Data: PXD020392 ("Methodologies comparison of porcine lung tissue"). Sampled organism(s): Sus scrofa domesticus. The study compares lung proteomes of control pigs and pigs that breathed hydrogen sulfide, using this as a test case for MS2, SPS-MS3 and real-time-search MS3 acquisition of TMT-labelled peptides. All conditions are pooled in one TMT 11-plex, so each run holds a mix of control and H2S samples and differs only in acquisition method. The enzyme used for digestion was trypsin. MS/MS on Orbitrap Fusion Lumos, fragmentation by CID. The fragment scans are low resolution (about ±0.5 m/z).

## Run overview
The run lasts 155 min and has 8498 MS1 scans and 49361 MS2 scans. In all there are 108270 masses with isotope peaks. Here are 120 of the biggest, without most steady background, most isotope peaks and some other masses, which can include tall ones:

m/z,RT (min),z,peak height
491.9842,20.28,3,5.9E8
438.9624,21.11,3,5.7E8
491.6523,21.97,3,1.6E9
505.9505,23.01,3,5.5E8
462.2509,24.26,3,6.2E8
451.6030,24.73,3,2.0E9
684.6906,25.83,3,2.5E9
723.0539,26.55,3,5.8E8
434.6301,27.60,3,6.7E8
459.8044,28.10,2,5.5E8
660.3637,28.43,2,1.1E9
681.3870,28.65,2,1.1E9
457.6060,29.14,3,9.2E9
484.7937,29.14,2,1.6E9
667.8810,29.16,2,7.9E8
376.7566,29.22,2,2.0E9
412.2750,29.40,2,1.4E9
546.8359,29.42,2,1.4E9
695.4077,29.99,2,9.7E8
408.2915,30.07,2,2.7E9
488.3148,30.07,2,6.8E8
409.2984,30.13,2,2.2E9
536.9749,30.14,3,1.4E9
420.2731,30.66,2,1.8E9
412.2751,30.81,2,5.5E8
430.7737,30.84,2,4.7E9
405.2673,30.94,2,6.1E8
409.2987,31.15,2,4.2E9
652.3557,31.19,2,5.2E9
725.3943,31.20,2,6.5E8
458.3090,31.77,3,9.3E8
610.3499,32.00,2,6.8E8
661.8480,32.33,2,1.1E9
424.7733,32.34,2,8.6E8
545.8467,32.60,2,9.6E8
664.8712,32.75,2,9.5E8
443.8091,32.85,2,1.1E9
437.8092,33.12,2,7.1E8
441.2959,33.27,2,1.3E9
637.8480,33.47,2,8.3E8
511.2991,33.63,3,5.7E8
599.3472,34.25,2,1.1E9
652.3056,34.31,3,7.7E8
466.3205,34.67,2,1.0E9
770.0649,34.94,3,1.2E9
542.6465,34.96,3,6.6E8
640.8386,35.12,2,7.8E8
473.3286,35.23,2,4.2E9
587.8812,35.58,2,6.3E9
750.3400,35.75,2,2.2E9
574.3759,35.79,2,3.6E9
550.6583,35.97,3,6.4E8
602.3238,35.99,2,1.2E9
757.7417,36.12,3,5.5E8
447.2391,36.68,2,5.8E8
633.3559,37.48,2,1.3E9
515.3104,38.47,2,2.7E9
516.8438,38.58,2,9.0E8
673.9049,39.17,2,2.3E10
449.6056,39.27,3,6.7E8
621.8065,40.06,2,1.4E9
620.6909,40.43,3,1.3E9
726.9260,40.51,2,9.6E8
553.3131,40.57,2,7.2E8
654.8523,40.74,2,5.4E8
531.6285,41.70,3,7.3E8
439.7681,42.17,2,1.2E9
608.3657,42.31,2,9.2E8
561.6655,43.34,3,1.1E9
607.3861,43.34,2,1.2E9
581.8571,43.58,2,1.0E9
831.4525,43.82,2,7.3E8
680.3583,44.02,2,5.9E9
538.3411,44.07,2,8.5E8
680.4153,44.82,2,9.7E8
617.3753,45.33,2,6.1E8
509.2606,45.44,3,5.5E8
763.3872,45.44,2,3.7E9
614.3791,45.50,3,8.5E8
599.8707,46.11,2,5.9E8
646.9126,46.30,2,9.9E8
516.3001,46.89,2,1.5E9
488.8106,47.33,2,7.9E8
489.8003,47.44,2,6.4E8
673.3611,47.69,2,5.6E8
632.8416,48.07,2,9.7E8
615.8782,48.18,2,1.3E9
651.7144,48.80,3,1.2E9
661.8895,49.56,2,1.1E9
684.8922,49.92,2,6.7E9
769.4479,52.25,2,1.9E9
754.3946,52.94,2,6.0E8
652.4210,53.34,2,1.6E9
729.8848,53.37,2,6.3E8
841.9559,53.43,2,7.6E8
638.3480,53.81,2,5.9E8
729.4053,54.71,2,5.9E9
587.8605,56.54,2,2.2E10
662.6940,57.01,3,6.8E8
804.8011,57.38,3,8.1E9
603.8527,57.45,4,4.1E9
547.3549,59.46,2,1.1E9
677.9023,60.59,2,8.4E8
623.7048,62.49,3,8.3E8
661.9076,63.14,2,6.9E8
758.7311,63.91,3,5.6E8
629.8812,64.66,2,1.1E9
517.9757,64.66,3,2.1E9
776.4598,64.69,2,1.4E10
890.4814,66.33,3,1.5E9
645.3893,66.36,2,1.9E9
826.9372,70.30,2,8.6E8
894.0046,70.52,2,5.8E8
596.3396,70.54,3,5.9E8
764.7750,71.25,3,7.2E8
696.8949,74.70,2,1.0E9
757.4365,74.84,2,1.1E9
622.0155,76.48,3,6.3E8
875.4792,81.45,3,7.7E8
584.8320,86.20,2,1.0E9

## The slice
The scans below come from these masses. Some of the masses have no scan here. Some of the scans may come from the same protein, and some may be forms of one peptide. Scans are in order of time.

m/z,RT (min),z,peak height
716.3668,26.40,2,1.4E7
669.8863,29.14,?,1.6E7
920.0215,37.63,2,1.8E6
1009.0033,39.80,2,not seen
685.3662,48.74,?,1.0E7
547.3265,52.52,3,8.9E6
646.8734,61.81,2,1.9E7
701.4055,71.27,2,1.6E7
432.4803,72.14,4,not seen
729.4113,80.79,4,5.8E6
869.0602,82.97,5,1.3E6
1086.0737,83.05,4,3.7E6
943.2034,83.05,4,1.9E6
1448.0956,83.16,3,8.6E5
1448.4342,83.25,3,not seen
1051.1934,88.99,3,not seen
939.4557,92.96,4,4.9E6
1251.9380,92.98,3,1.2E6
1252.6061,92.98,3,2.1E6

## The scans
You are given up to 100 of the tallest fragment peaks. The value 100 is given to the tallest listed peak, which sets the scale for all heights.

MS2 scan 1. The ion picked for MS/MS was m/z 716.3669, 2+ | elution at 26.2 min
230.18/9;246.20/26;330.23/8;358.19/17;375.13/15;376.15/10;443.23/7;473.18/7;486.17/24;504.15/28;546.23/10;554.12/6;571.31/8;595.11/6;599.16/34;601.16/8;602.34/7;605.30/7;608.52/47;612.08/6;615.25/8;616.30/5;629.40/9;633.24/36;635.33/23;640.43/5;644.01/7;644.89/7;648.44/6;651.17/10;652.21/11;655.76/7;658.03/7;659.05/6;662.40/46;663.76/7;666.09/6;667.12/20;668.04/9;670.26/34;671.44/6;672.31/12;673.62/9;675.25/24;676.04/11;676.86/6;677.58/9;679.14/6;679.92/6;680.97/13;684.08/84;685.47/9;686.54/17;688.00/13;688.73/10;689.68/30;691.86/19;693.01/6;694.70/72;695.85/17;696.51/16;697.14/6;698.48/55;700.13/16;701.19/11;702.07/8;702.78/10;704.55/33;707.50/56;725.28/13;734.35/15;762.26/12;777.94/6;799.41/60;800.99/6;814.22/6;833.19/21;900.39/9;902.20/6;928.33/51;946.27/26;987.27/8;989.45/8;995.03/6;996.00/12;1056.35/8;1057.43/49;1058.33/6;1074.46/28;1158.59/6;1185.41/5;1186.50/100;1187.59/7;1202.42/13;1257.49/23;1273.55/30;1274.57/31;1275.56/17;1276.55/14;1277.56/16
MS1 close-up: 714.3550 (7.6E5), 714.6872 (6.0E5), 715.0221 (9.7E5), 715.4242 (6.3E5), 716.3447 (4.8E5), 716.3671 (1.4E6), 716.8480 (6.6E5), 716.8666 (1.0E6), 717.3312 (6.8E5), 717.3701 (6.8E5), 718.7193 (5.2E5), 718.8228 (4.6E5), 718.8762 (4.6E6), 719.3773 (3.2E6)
Leading candidate: [TMT6plex]-QQLAEEEEAR (confident)
Source protein: Inverted formin 2 (INF2, A0A286ZUJ0)
Explained peaks:
y2+: 246.20
y3+: 375.13
y4+: 504.15
y5+: 633.24
y6+: 762.26
y7+: 833.19
y8+: 946.27
y9+: 1074.46
b1+: 358.19
b2+: 486.17
b3+: 599.16
b4+: 670.26
b5+: 799.41
b6+: 928.33
b7+: 1057.43
b8+: 1186.50
b9+: 1257.49
y5-H2O+: 615.25
y9-H2O+: 1056.35
b4-H2O+: 652.21
a1+: 330.23
a3+: 571.31
a8+: 1158.59
parent-H2O++: 707.50
b4+ isotope: 671.44
b7+ isotope: 1058.33
b8+ isotope: 1187.59

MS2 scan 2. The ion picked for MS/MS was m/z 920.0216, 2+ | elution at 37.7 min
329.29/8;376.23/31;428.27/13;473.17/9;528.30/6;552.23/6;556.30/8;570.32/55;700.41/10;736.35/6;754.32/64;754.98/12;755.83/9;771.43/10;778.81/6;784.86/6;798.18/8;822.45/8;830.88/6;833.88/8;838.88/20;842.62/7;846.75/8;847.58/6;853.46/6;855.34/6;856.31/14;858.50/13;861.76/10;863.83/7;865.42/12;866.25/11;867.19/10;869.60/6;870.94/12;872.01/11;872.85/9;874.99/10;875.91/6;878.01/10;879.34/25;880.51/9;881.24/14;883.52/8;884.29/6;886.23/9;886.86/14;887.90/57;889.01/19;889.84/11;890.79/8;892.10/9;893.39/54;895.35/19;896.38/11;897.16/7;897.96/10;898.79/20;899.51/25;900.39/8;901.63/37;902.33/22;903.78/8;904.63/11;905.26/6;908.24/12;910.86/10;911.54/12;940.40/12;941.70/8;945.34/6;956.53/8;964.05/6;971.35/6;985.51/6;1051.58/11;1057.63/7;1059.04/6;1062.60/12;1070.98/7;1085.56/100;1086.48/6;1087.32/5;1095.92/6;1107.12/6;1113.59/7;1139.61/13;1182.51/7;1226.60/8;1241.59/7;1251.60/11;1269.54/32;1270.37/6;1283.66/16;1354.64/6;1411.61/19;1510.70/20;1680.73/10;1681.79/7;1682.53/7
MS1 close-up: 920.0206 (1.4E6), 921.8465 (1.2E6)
Leading candidate: [TMT6plex]-VVGAGSAQGEPSPPK[TMT6plex] (confident)
Source protein: Tyrosine-protein phosphatase non-receptor type (PTPN1, A0A8D0SH29)
Explained peaks:
y1+: 376.23
y2+: 473.17
y3+: 570.32
y5+: 754.32
y6+: 883.52
y7+: 940.40
y9+: 1139.61
y10+: 1226.60
y11+: 1283.66
y12+: 1354.64
y13+: 1411.61
y14+: 1510.70
b1+: 329.29
b2+: 428.27
b4+: 556.30
b6+: 700.41
b7+: 771.43
b8+: 899.51
b9+: 956.53
b10+: 1085.56
b11+: 1182.51
b12+: 1269.54
y3-H2O+: 552.23
y5-H2O+: 736.35
y6-H2O+: 865.42
b12-H2O+: 1251.60
a4+: 528.30
a10+: 1057.63
a12+: 1241.59
parent-H2O++: 910.86
b8+ isotope: 900.39
b10+ isotope: 1086.48
b12+ isotope: 1270.37

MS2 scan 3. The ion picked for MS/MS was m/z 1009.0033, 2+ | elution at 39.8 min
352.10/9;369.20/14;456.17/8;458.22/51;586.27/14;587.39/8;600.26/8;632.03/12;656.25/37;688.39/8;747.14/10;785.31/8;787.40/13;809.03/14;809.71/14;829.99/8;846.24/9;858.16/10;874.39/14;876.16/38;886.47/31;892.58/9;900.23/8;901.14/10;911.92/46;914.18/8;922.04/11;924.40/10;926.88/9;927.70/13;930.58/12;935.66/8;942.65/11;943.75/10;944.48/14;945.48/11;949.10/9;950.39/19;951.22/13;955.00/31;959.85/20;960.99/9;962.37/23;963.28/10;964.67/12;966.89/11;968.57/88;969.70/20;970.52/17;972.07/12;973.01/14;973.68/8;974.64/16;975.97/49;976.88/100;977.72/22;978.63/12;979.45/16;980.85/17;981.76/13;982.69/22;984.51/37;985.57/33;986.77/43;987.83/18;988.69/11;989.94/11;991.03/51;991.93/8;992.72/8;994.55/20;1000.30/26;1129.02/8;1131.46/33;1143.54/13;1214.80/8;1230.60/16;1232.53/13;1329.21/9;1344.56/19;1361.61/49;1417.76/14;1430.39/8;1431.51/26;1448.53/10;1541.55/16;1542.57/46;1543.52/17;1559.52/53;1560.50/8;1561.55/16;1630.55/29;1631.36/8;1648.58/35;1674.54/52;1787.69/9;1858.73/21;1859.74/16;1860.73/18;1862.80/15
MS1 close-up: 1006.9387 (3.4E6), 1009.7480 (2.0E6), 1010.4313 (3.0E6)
Leading candidate: [TMT6plex]-IDQSNSQETESLSPPR (confident)
Source protein: Thymopoietin isoform alpha (A0A480K8F1)
Explained peaks:
y3+: 369.20
y4+: 456.17
y6+: 656.25
y7+: 785.31
y8+: 886.47
y10+: 1143.54
y11+: 1230.60
y12+: 1344.56
y14+: 1559.52
y15+: 1674.54
b2+: 458.22
b3+: 586.27
b5+: 787.40
b6+: 874.39
b8+: 1131.46
b9+: 1232.53
b10+: 1361.61
b11+: 1448.53
b12+: 1561.55
b13+: 1648.58
y3-NH3+: 352.10
y14-H2O+: 1541.55
b7-H2O+: 984.51
b11-H2O+: 1430.39
b13-H2O+: 1630.55
a6+: 846.24
y13+ or b11-NH3+: 1431.51
y14+ isotope: 1560.50
b13-H2O+ isotope: 1631.36

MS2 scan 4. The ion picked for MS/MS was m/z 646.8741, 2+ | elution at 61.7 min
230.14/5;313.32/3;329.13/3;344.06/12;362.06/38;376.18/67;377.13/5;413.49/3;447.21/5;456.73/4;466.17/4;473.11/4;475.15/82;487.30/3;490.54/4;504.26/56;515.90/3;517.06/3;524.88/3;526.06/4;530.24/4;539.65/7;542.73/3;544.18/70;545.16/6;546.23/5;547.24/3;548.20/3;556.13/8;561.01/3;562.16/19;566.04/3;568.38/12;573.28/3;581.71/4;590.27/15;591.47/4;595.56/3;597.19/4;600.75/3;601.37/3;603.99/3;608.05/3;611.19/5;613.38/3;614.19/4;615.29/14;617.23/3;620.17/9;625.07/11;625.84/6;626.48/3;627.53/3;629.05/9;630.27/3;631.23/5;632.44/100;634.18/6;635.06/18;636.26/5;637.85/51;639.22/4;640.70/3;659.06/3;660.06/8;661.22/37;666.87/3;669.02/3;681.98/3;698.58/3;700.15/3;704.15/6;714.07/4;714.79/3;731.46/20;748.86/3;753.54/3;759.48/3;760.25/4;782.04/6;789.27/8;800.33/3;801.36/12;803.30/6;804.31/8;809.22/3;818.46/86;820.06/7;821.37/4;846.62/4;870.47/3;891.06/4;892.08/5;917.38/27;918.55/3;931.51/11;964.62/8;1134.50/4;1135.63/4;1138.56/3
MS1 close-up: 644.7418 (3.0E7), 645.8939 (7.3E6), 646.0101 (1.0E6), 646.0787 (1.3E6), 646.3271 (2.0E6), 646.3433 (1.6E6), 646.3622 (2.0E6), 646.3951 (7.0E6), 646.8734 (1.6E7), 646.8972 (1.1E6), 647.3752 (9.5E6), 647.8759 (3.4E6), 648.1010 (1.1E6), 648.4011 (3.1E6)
Leading candidate: [Acetyl]-ATFISVQQK[TMT6plex] (confident)
Source protein: Programmed cell death 6-interacting protein (PDCD6IP, A0A8D0Q6H0)
Explained peaks:
y1+: 376.18
y2+: 504.26
y3+: 632.44
y4+: 731.46
y5+: 818.46
y6+: 931.51
y8++: 590.27
b3+: 362.06
b4+: 475.15
b5+: 562.16
b6+: 661.22
b7+: 789.27
b8+: 917.38
y3-NH3+: 615.29
y5-NH3+: 801.36
b3-H2O+: 344.06
b5-H2O+: 544.18
parent-H2O++: 637.85
y1+ isotope: 377.13
b5-H2O+ isotope: 545.16
b8+ isotope: 918.55

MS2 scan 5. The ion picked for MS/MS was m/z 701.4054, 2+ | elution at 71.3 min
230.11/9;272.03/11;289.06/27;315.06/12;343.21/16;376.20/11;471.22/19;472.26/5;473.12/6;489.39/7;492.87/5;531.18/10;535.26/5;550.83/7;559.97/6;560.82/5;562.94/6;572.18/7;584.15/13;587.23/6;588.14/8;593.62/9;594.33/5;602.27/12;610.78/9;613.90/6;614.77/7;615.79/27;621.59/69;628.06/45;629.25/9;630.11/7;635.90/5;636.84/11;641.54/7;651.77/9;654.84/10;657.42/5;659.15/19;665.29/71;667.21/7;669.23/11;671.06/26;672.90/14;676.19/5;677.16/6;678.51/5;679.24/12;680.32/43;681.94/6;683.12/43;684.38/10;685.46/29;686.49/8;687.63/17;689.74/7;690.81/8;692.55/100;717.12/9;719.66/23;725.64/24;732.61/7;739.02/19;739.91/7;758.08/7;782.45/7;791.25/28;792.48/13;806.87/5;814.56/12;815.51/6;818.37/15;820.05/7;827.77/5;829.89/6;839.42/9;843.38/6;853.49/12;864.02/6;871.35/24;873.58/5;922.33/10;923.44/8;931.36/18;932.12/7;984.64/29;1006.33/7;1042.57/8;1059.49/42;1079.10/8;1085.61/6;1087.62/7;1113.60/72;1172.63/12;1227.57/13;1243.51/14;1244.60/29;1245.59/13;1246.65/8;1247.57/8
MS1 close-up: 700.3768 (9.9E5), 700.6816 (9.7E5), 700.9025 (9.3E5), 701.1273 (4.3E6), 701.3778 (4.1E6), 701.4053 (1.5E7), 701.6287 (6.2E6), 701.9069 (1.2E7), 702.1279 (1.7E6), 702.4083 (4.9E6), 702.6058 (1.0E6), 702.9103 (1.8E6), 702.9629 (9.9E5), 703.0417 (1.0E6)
Leading candidate: [TMT6plex]-LQLTWLENR (confident)
Source protein: Signal regulatory protein alpha (SIRPA, A0A8D0UDV2)
Explained peaks:
y2+: 289.06
y4+: 531.18
y6+: 818.37
y7+: 931.36
y8+: 1059.49
b1+: 343.21
b2+: 471.22
b4+: 685.46
b5+: 871.35
b6+: 984.64
b7+: 1113.60
b8+: 1227.57
y2-NH3+: 272.03
b5-H2O+: 853.49
a4+: 657.42
a7+: 1085.61
parent-H2O++: 692.55
b2+ isotope: 472.26
b4+ isotope: 686.49

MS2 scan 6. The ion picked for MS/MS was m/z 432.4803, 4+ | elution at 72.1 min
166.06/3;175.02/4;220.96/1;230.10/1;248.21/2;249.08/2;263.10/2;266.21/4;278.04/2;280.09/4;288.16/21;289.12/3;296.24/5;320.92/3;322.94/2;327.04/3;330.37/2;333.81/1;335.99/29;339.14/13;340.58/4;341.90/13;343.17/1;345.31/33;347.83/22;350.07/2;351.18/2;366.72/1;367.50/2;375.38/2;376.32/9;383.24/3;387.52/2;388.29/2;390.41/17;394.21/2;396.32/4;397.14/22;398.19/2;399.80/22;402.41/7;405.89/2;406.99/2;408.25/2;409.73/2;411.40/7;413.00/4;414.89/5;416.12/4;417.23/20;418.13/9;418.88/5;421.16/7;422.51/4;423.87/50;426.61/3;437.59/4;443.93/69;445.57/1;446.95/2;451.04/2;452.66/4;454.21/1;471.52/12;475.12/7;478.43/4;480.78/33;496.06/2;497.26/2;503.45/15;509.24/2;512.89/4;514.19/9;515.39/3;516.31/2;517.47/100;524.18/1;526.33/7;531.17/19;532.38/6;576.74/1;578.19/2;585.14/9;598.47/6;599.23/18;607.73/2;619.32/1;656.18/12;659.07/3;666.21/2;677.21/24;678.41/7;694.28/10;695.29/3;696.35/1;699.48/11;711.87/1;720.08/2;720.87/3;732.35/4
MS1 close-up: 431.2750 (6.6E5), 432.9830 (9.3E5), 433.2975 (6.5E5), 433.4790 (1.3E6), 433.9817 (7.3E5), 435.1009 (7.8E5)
Leading candidate: no reliable match

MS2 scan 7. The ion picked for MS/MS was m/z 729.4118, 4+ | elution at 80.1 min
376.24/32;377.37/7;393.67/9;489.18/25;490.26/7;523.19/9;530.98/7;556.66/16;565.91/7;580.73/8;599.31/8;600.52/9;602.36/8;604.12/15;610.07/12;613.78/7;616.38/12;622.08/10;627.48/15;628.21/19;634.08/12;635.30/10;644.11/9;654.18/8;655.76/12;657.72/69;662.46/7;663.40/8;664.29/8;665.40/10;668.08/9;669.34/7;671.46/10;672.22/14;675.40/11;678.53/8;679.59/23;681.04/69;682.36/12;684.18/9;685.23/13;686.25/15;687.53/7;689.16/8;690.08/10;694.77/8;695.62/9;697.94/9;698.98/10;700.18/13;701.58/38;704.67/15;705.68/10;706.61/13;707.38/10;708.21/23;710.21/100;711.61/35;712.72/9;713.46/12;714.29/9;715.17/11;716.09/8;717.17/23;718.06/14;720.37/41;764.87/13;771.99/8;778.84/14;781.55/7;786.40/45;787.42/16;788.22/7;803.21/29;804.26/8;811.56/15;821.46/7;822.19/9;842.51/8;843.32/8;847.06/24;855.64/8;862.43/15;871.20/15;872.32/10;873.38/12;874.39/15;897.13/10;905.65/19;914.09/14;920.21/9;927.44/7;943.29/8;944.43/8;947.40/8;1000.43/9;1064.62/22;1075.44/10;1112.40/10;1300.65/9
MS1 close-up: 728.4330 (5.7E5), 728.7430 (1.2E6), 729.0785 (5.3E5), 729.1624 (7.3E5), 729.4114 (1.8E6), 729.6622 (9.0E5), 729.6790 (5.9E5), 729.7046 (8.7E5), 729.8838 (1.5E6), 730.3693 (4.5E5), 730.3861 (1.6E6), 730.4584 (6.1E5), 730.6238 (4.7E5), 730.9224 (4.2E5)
Leading candidate: [TMT6plex]-SSSTSSQHELAALLVSAAASPSLIK[TMT6plex] at M+1 (confident)
Source protein: Thymopoietin isoform alpha (A0A480K8F1)
Explained peaks:
y1+: 376.24
y2+: 489.18
y3+: 602.36
y5+: 786.40
y6+: 873.38
b9++: 580.73
b12++: 708.21
b13++: 764.87
b15++: 871.20
b20++: 1064.62
y7-NH3+: 927.44
y1+ isotope: 377.37
y2+ isotope: 490.26
y5+ isotope: 787.42

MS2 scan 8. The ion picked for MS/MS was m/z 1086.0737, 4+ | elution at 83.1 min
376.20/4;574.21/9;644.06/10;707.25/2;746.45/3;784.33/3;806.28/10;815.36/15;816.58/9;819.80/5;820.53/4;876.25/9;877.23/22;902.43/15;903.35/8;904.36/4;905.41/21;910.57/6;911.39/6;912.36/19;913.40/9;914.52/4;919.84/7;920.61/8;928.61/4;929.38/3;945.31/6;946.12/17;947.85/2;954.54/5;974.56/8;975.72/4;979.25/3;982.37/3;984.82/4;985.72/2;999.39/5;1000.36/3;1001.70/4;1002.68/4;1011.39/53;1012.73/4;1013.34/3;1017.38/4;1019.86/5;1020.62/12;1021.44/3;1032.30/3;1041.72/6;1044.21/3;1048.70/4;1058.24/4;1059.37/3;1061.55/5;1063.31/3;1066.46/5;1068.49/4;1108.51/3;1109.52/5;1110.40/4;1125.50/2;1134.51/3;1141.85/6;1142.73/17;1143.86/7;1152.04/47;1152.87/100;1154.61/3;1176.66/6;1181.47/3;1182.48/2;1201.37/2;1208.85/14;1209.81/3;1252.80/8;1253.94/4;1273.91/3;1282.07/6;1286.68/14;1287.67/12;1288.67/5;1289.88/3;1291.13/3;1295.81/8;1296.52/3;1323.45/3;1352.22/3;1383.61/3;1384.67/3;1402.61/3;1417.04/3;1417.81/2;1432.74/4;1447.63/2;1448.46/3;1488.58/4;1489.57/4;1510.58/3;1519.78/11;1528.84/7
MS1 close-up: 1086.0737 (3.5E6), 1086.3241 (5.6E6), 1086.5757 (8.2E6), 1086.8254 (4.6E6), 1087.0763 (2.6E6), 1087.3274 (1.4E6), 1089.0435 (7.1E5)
Leading candidate: [TMT6plex]-QSEPIQPVNTWEISSLPSTTVTSETLPSSLSPNVEK[TMT6plex] (probable)
Source protein: Disks large homolog 1 (DLG1, A0A0B8RT03)
Explained peaks:
y1+: 376.20
y5+: 815.36
y6+: 902.43
y10+: 1286.68
y10++: 644.06
y20++: 1152.04
y21++: 1208.85
y24++: 1352.22
b3+: 574.21
b5+: 784.33
b6+: 912.36
b8+: 1108.51
b26-H2O++ or b26-NH3++: 1519.78
y6+ isotope: 903.35
b6+ isotope: 913.40
y10+ isotope: 1287.67

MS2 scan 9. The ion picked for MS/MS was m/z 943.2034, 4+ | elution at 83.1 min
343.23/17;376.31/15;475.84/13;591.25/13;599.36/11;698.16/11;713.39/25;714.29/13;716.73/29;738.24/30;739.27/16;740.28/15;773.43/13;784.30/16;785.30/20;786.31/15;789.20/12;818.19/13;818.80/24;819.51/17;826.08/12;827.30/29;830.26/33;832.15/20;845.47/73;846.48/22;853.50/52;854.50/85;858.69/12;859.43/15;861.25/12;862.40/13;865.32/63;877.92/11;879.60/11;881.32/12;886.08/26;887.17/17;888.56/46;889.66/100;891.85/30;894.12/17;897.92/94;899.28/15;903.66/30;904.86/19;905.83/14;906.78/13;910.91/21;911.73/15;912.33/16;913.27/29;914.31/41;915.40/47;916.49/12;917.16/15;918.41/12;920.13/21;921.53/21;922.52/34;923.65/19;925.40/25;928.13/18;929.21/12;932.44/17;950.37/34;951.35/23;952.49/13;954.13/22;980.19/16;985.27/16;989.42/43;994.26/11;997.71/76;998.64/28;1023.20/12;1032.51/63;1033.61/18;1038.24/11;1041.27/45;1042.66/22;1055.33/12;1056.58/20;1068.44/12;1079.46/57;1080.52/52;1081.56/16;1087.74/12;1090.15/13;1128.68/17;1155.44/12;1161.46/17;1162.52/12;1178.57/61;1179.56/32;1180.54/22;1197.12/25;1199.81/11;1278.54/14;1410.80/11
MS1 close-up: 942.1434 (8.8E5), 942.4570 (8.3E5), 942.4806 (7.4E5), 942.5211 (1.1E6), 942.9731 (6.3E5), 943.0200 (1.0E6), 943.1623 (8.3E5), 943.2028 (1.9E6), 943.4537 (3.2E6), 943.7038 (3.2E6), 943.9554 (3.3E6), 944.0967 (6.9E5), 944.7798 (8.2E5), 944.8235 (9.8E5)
Leading candidate: [TMT6plex]-LPSSVAQESSSM[Oxidation]WASLSSPDAEVVEPDFSSIER (confident)
Source protein: Inverted formin 2 (INF2, A0A286ZUJ0)
Explained peaks:
y5+: 591.25
y6+: 738.24
y7+: 853.50
y8+: 950.37
y8++: 475.84
y9+: 1079.46
y10+: 1178.57
y15++: 845.47
y18++: 989.42
y19++: 1032.51
b1+: 343.23
b5+: 713.39
b6+: 784.30
b7+: 912.33
b9+: 1128.68
b16++: 954.13
b17++: 997.71
b18++: 1041.27
b25++: 1410.80
y17++ or y8-H2O+: 932.44
y10-NH3+ or y21++: 1161.46
b5+ isotope: 714.29
y6+ isotope: 739.27
y8+ isotope: 951.35
y10+ isotope: 1179.56

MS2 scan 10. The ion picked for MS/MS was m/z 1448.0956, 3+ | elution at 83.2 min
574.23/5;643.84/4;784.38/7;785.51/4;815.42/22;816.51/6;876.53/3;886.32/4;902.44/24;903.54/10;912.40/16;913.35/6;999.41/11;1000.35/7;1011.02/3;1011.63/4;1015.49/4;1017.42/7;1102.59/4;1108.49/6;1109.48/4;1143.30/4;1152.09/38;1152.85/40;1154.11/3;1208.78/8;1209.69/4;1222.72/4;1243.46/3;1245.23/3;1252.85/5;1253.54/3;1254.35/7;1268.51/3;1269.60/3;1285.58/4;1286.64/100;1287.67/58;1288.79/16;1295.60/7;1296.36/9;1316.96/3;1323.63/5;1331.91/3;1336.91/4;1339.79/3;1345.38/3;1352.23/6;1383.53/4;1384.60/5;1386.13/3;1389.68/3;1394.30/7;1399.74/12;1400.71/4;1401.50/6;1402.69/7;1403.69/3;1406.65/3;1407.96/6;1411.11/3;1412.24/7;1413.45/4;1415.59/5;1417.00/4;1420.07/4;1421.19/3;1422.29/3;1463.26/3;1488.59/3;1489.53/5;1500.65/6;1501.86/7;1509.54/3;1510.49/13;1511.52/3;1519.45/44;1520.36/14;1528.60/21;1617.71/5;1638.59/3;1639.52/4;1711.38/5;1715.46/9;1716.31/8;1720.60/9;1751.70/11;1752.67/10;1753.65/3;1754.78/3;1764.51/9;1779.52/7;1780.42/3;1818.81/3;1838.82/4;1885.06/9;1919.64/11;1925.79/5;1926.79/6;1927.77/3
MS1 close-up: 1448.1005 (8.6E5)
Leading candidate: [TMT6plex]-QSEPIQPVNTWEISSLPSTTVTSETLPSSLSPNVEK[TMT6plex] at M+1 (confident)
Source protein: Disks large homolog 1 (DLG1, A0A0B8RT03)
Explained peaks:
y5+: 815.42
y6+: 902.44
y7+: 1015.49
y8+: 1102.59
y10+: 1286.64
y10++: 643.84
y11+: 1399.74
y20++: 1152.09
y21++: 1208.78
y24++: 1352.23
y30++: 1715.46
y31++: 1779.52
b3+: 574.23
b5+: 784.38
b6+: 912.40
b8+: 1108.49
b9+: 1222.72
b10+: 1323.63
b14+: 1838.82
b26++: 1528.60
b30++: 1720.60
y10-NH3+: 1269.60
b26-H2O++: 1519.45
y5+ isotope: 816.51
y6+ isotope: 903.54
b6+ isotope: 913.35
b8+ isotope: 1109.48
y10+ isotope: 1287.67
y11+ isotope: 1400.71

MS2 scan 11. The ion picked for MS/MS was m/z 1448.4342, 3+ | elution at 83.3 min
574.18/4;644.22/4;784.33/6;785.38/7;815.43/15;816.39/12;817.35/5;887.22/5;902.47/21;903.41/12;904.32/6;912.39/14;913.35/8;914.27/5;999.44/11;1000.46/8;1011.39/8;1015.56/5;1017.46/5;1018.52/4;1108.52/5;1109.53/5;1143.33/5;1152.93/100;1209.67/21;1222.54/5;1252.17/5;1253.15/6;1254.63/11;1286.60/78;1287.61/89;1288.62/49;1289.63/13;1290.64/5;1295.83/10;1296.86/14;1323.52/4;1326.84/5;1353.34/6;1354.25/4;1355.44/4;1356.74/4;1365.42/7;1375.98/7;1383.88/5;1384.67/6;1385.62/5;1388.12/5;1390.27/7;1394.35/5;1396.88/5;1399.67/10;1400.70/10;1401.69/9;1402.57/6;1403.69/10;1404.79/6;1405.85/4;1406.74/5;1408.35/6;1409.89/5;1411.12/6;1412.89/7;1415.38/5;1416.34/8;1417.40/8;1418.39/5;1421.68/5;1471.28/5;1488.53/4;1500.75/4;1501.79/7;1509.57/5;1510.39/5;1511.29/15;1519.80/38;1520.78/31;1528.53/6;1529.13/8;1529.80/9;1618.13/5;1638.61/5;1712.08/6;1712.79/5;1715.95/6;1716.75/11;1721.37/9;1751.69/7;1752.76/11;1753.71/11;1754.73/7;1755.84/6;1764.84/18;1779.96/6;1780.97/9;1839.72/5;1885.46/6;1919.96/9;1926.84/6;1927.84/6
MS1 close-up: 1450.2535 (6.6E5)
Leading candidate: [TMT6plex]-QSEPIQPVNTWEISSLPSTTVTSETLPSSLSPNVEK[TMT6plex] at M+2 (likely) / [TMT6plex]-QSEPIQPVNTWEISSLPSTTVTSETLPSSLSPN[Deamidated]VEK[TMT6plex] at M+1 (unlikely)
Deamidation and a 13C precursor both add about 1 Da.
Source protein: Disks large homolog 1 (DLG1, A0A0B8RT03)
Explained peaks (top candidate):
y5+: 815.43
y6+: 902.47
y7+: 1015.56
y10+: 1286.60
y11+: 1399.67
y12+: 1500.75
y14+: 1716.75
y22++: 1252.17
y23++: 1295.83
b3+: 574.18
b5+: 784.33
b6+: 912.39
b8+: 1108.52
b9+: 1222.54
b10+: 1323.52
b23++: 1356.74
y6+ isotope: 903.41
b6+ isotope: 913.35
b8+ isotope: 1109.53
y11+ isotope: 1400.70

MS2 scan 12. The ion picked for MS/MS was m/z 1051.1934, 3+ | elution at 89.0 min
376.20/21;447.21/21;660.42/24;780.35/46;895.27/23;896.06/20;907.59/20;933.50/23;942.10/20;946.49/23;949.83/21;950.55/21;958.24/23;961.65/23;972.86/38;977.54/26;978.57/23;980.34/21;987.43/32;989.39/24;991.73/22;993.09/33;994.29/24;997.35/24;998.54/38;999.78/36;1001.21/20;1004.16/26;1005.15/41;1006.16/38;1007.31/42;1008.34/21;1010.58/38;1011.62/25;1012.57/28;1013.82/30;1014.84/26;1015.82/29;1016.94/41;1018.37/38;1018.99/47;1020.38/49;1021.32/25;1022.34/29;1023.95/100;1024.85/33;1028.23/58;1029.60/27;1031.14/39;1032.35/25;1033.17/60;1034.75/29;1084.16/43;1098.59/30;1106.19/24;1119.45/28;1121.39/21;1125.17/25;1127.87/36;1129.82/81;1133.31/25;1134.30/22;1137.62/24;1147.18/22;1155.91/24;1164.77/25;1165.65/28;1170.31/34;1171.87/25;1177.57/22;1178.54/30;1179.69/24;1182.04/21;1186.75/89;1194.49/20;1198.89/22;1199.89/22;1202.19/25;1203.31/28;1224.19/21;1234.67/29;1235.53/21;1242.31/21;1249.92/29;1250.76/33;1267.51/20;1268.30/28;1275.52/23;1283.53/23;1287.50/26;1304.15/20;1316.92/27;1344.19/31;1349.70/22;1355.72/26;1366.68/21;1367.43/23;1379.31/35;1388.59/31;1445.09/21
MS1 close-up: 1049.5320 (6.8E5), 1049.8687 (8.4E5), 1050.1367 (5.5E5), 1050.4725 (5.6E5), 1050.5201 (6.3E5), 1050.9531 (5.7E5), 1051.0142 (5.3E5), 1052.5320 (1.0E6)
Leading candidate: [TMT6plex]-AVEFQEAQAYAEDNSLLFMETSAK[TMT6plex] at M+1 (possible)
Source protein: small monomeric GTPase (A0A8D1DR76), if the peptide is right
Explained peaks:
y1+: 376.20
y2+: 447.21
y10+: 1355.72
b6+: 933.50
b10+: 1366.68
b15++: 942.10
b16++: 998.54
b23++: 1388.59
y8-H2O+: 1137.62
b10-NH3+: 1349.70
b23-H2O++: 1379.31

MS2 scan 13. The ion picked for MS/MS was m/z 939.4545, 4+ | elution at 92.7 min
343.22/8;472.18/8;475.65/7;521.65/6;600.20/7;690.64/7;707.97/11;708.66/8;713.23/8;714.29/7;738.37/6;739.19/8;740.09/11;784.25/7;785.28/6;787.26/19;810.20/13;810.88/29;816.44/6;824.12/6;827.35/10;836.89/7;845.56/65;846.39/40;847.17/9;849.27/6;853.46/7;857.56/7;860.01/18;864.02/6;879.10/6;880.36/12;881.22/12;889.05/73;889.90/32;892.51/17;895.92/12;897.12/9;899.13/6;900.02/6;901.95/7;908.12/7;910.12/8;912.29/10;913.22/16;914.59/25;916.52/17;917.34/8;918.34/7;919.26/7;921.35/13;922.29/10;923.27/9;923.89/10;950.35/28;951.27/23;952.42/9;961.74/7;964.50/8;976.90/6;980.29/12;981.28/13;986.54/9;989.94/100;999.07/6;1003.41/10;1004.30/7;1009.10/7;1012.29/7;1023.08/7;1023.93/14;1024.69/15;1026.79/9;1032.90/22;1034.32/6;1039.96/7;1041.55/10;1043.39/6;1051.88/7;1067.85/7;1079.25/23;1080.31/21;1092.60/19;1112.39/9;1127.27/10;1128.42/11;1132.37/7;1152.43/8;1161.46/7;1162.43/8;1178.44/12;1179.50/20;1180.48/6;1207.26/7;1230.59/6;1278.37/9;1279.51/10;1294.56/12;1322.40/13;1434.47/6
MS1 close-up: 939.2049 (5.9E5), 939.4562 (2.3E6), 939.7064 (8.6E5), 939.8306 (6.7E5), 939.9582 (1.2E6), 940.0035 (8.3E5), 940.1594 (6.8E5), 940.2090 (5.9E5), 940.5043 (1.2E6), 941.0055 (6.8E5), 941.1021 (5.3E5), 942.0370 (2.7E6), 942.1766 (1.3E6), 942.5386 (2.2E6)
Leading candidate: [TMT6plex]-LPSSVAQESSSMWASLSSPDAEVVEPDFSSIER at M+1 (possible) / [TMT6plex]-LPSSVAQ[Deamidated]ESSSMWASLSSPDAEVVEPDFSSIER (possible)
Deamidation and a 13C precursor both add about 1 Da.
Source protein: Inverted formin 2 (INF2, A0A286ZUJ0)
Explained peaks (top candidate):
y6+: 738.37
y7+: 853.46
y8+: 950.35
y10+: 1178.44
y15++: 845.56
y16++: 889.05
b1+: 343.22
b8+: 1041.55
b9+: 1128.42
b17++: 989.94
y19++ or b18++: 1032.90

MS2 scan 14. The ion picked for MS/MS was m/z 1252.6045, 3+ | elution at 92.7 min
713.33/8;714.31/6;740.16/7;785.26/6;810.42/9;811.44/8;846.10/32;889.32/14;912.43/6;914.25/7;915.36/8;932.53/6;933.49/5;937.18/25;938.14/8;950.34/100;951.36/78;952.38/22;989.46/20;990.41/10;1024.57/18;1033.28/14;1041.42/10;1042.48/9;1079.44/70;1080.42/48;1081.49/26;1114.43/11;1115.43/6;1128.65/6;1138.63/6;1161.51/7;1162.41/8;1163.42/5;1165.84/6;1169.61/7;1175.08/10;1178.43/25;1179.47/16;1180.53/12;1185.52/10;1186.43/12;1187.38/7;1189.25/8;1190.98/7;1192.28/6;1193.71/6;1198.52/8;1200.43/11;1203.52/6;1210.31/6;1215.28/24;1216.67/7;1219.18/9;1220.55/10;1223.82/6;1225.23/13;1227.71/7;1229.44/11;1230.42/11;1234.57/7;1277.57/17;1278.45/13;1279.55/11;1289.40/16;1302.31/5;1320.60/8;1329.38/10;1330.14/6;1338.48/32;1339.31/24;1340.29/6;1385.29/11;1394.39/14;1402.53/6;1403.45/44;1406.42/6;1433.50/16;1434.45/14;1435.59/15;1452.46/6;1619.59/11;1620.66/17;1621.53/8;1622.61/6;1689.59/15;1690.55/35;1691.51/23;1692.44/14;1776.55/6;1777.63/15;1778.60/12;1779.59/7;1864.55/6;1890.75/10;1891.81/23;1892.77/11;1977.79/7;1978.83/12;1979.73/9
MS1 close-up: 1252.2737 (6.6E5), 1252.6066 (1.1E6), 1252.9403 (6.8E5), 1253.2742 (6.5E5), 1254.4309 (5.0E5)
Leading candidate: [TMT6plex]-LPSSVAQESSSMWASLSSPDAEVVEPDFSSIER at M+2 (confident)
Source protein: Inverted formin 2 (INF2, A0A286ZUJ0)
Explained peaks:
y8+: 950.34
y9+: 1079.44
y10+: 1178.43
y11+: 1277.57
y12+: 1406.42
y15+: 1689.59
y16+: 1776.55
b5+: 713.33
b7+: 912.43
b8+: 1041.42
b9+: 1128.65
b12+: 1433.50
b13+: 1619.59
b14+: 1690.55
b14++: 846.10
b15+: 1777.63
b16+: 1890.75
b17+: 1977.79
b18++: 1033.28
b24++: 1338.48
b25++: 1402.53
b10-NH3+: 1198.52
y16++ or b15++: 889.32
b17++ or y18++: 989.46
y9+ isotope: 1080.42
y10+ isotope: 1179.47
y11+ isotope: 1278.45
b12+ isotope: 1434.45
b14+ isotope: 1691.51
b15+ isotope: 1778.60

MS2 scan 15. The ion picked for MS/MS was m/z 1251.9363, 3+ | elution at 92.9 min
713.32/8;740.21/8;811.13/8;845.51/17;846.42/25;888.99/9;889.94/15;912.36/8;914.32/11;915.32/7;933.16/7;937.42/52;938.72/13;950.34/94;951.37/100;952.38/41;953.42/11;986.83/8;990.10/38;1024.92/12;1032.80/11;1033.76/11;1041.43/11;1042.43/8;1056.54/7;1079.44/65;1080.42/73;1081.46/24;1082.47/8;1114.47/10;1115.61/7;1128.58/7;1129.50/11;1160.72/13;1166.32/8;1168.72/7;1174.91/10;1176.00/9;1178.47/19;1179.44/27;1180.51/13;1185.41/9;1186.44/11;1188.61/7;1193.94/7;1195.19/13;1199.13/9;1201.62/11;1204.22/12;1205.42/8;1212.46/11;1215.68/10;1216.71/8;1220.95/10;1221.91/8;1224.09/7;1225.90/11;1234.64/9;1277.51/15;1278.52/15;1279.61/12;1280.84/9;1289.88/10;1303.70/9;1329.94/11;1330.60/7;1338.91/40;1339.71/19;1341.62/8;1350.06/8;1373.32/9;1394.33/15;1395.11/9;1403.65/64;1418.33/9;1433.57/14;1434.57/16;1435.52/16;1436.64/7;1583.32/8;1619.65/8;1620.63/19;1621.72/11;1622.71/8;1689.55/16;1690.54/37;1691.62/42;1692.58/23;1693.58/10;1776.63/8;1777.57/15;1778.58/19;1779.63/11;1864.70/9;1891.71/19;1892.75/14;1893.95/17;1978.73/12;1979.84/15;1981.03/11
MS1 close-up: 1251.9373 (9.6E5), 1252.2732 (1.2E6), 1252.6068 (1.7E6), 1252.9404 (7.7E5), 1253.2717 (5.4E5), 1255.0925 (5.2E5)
Relative to scan 9, this peptide measures about 16.00 Da lighter. The peaks in common include that scan's b5+, b7+, b9+, y8+, y9+, y10+ and y15++.
Leading candidate: [TMT6plex]-LPSSVAQESSSMWASLSSPDAEVVEPDFSSIER (probable)
Source protein: Inverted formin 2 (INF2, A0A286ZUJ0)
Explained peaks:
y8+: 950.34
y9+: 1079.44
y10+: 1178.47
y11+: 1277.51
y15++: 845.51
y16+: 1776.63
y16++: 888.99
b5+: 713.32
b7+: 912.36
b8+: 1041.43
b9+: 1128.58
b10+: 1215.68
b12+: 1433.57
b13+: 1619.65
b14+: 1690.54
b18++ or y19++: 1032.80
b8+ isotope: 1042.43
b10+ isotope: 1216.71
y11+ isotope: 1278.52
b14+ isotope: 1691.62

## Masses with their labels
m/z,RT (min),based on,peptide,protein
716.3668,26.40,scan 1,[TMT6plex]-QQLAEEEEAR,INF2
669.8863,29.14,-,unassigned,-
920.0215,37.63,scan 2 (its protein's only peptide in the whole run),[TMT6plex]-VVGAGSAQGEPSPPK[TMT6plex],PTPN1 (rests on one peptide)
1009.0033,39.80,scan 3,[TMT6plex]-IDQSNSQETESLSPPR,Thymopoietin isoform alpha (A0A480K8F1)
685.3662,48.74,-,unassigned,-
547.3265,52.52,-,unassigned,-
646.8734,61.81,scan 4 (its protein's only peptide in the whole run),[Acetyl]-ATFISVQQK[TMT6plex],PDCD6IP (rests on one peptide)
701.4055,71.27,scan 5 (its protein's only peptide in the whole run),[TMT6plex]-LQLTWLENR,SIRPA (rests on one peptide)
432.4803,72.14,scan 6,unassigned,-
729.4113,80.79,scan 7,[TMT6plex]-SSSTSSQHELAALLVSAAASPSLIK[TMT6plex] at M+1,Thymopoietin isoform alpha (A0A480K8F1)
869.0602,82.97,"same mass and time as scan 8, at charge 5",[TMT6plex]-QSEPIQPVNTWEISSLPSTTVTSETLPSSLSPNVEK[TMT6plex],DLG1
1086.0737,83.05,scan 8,[TMT6plex]-QSEPIQPVNTWEISSLPSTTVTSETLPSSLSPNVEK[TMT6plex],DLG1
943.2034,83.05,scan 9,[TMT6plex]-LPSSVAQESSSM[Oxidation]WASLSSPDAEVVEPDFSSIER,INF2
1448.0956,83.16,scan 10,[TMT6plex]-QSEPIQPVNTWEISSLPSTTVTSETLPSSLSPNVEK[TMT6plex] at M+1,DLG1
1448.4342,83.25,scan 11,[TMT6plex]-QSEPIQPVNTWEISSLPSTTVTSETLPSSLSPNVEK[TMT6plex] at M+2 (uncertain),DLG1
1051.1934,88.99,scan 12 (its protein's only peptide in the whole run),[TMT6plex]-AVEFQEAQAYAEDNSLLFMETSAK[TMT6plex] at M+1 (uncertain),"small monomeric GTPase (A0A8D1DR76), if the peptide is right (rests on one peptide)"
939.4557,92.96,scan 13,[TMT6plex]-LPSSVAQESSSMWASLSSPDAEVVEPDFSSIER at M+1 (uncertain),INF2
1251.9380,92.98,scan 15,[TMT6plex]-LPSSVAQESSSMWASLSSPDAEVVEPDFSSIER,INF2
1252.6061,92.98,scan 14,[TMT6plex]-LPSSVAQESSSMWASLSSPDAEVVEPDFSSIER at M+2,INF2

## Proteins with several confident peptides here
- Scans 1, 9, 13, 14 and 15: 2 peptides of Inverted formin 2 (INF2, A0A286ZUJ0). These scans cover residues 60-92 and 428-437 of its 720 residues.
- Scans 3 and 7: 2 peptides of Thymopoietin isoform alpha (A0A480K8F1). These scans cover residues 319-343 and 440-455 of its 722 residues.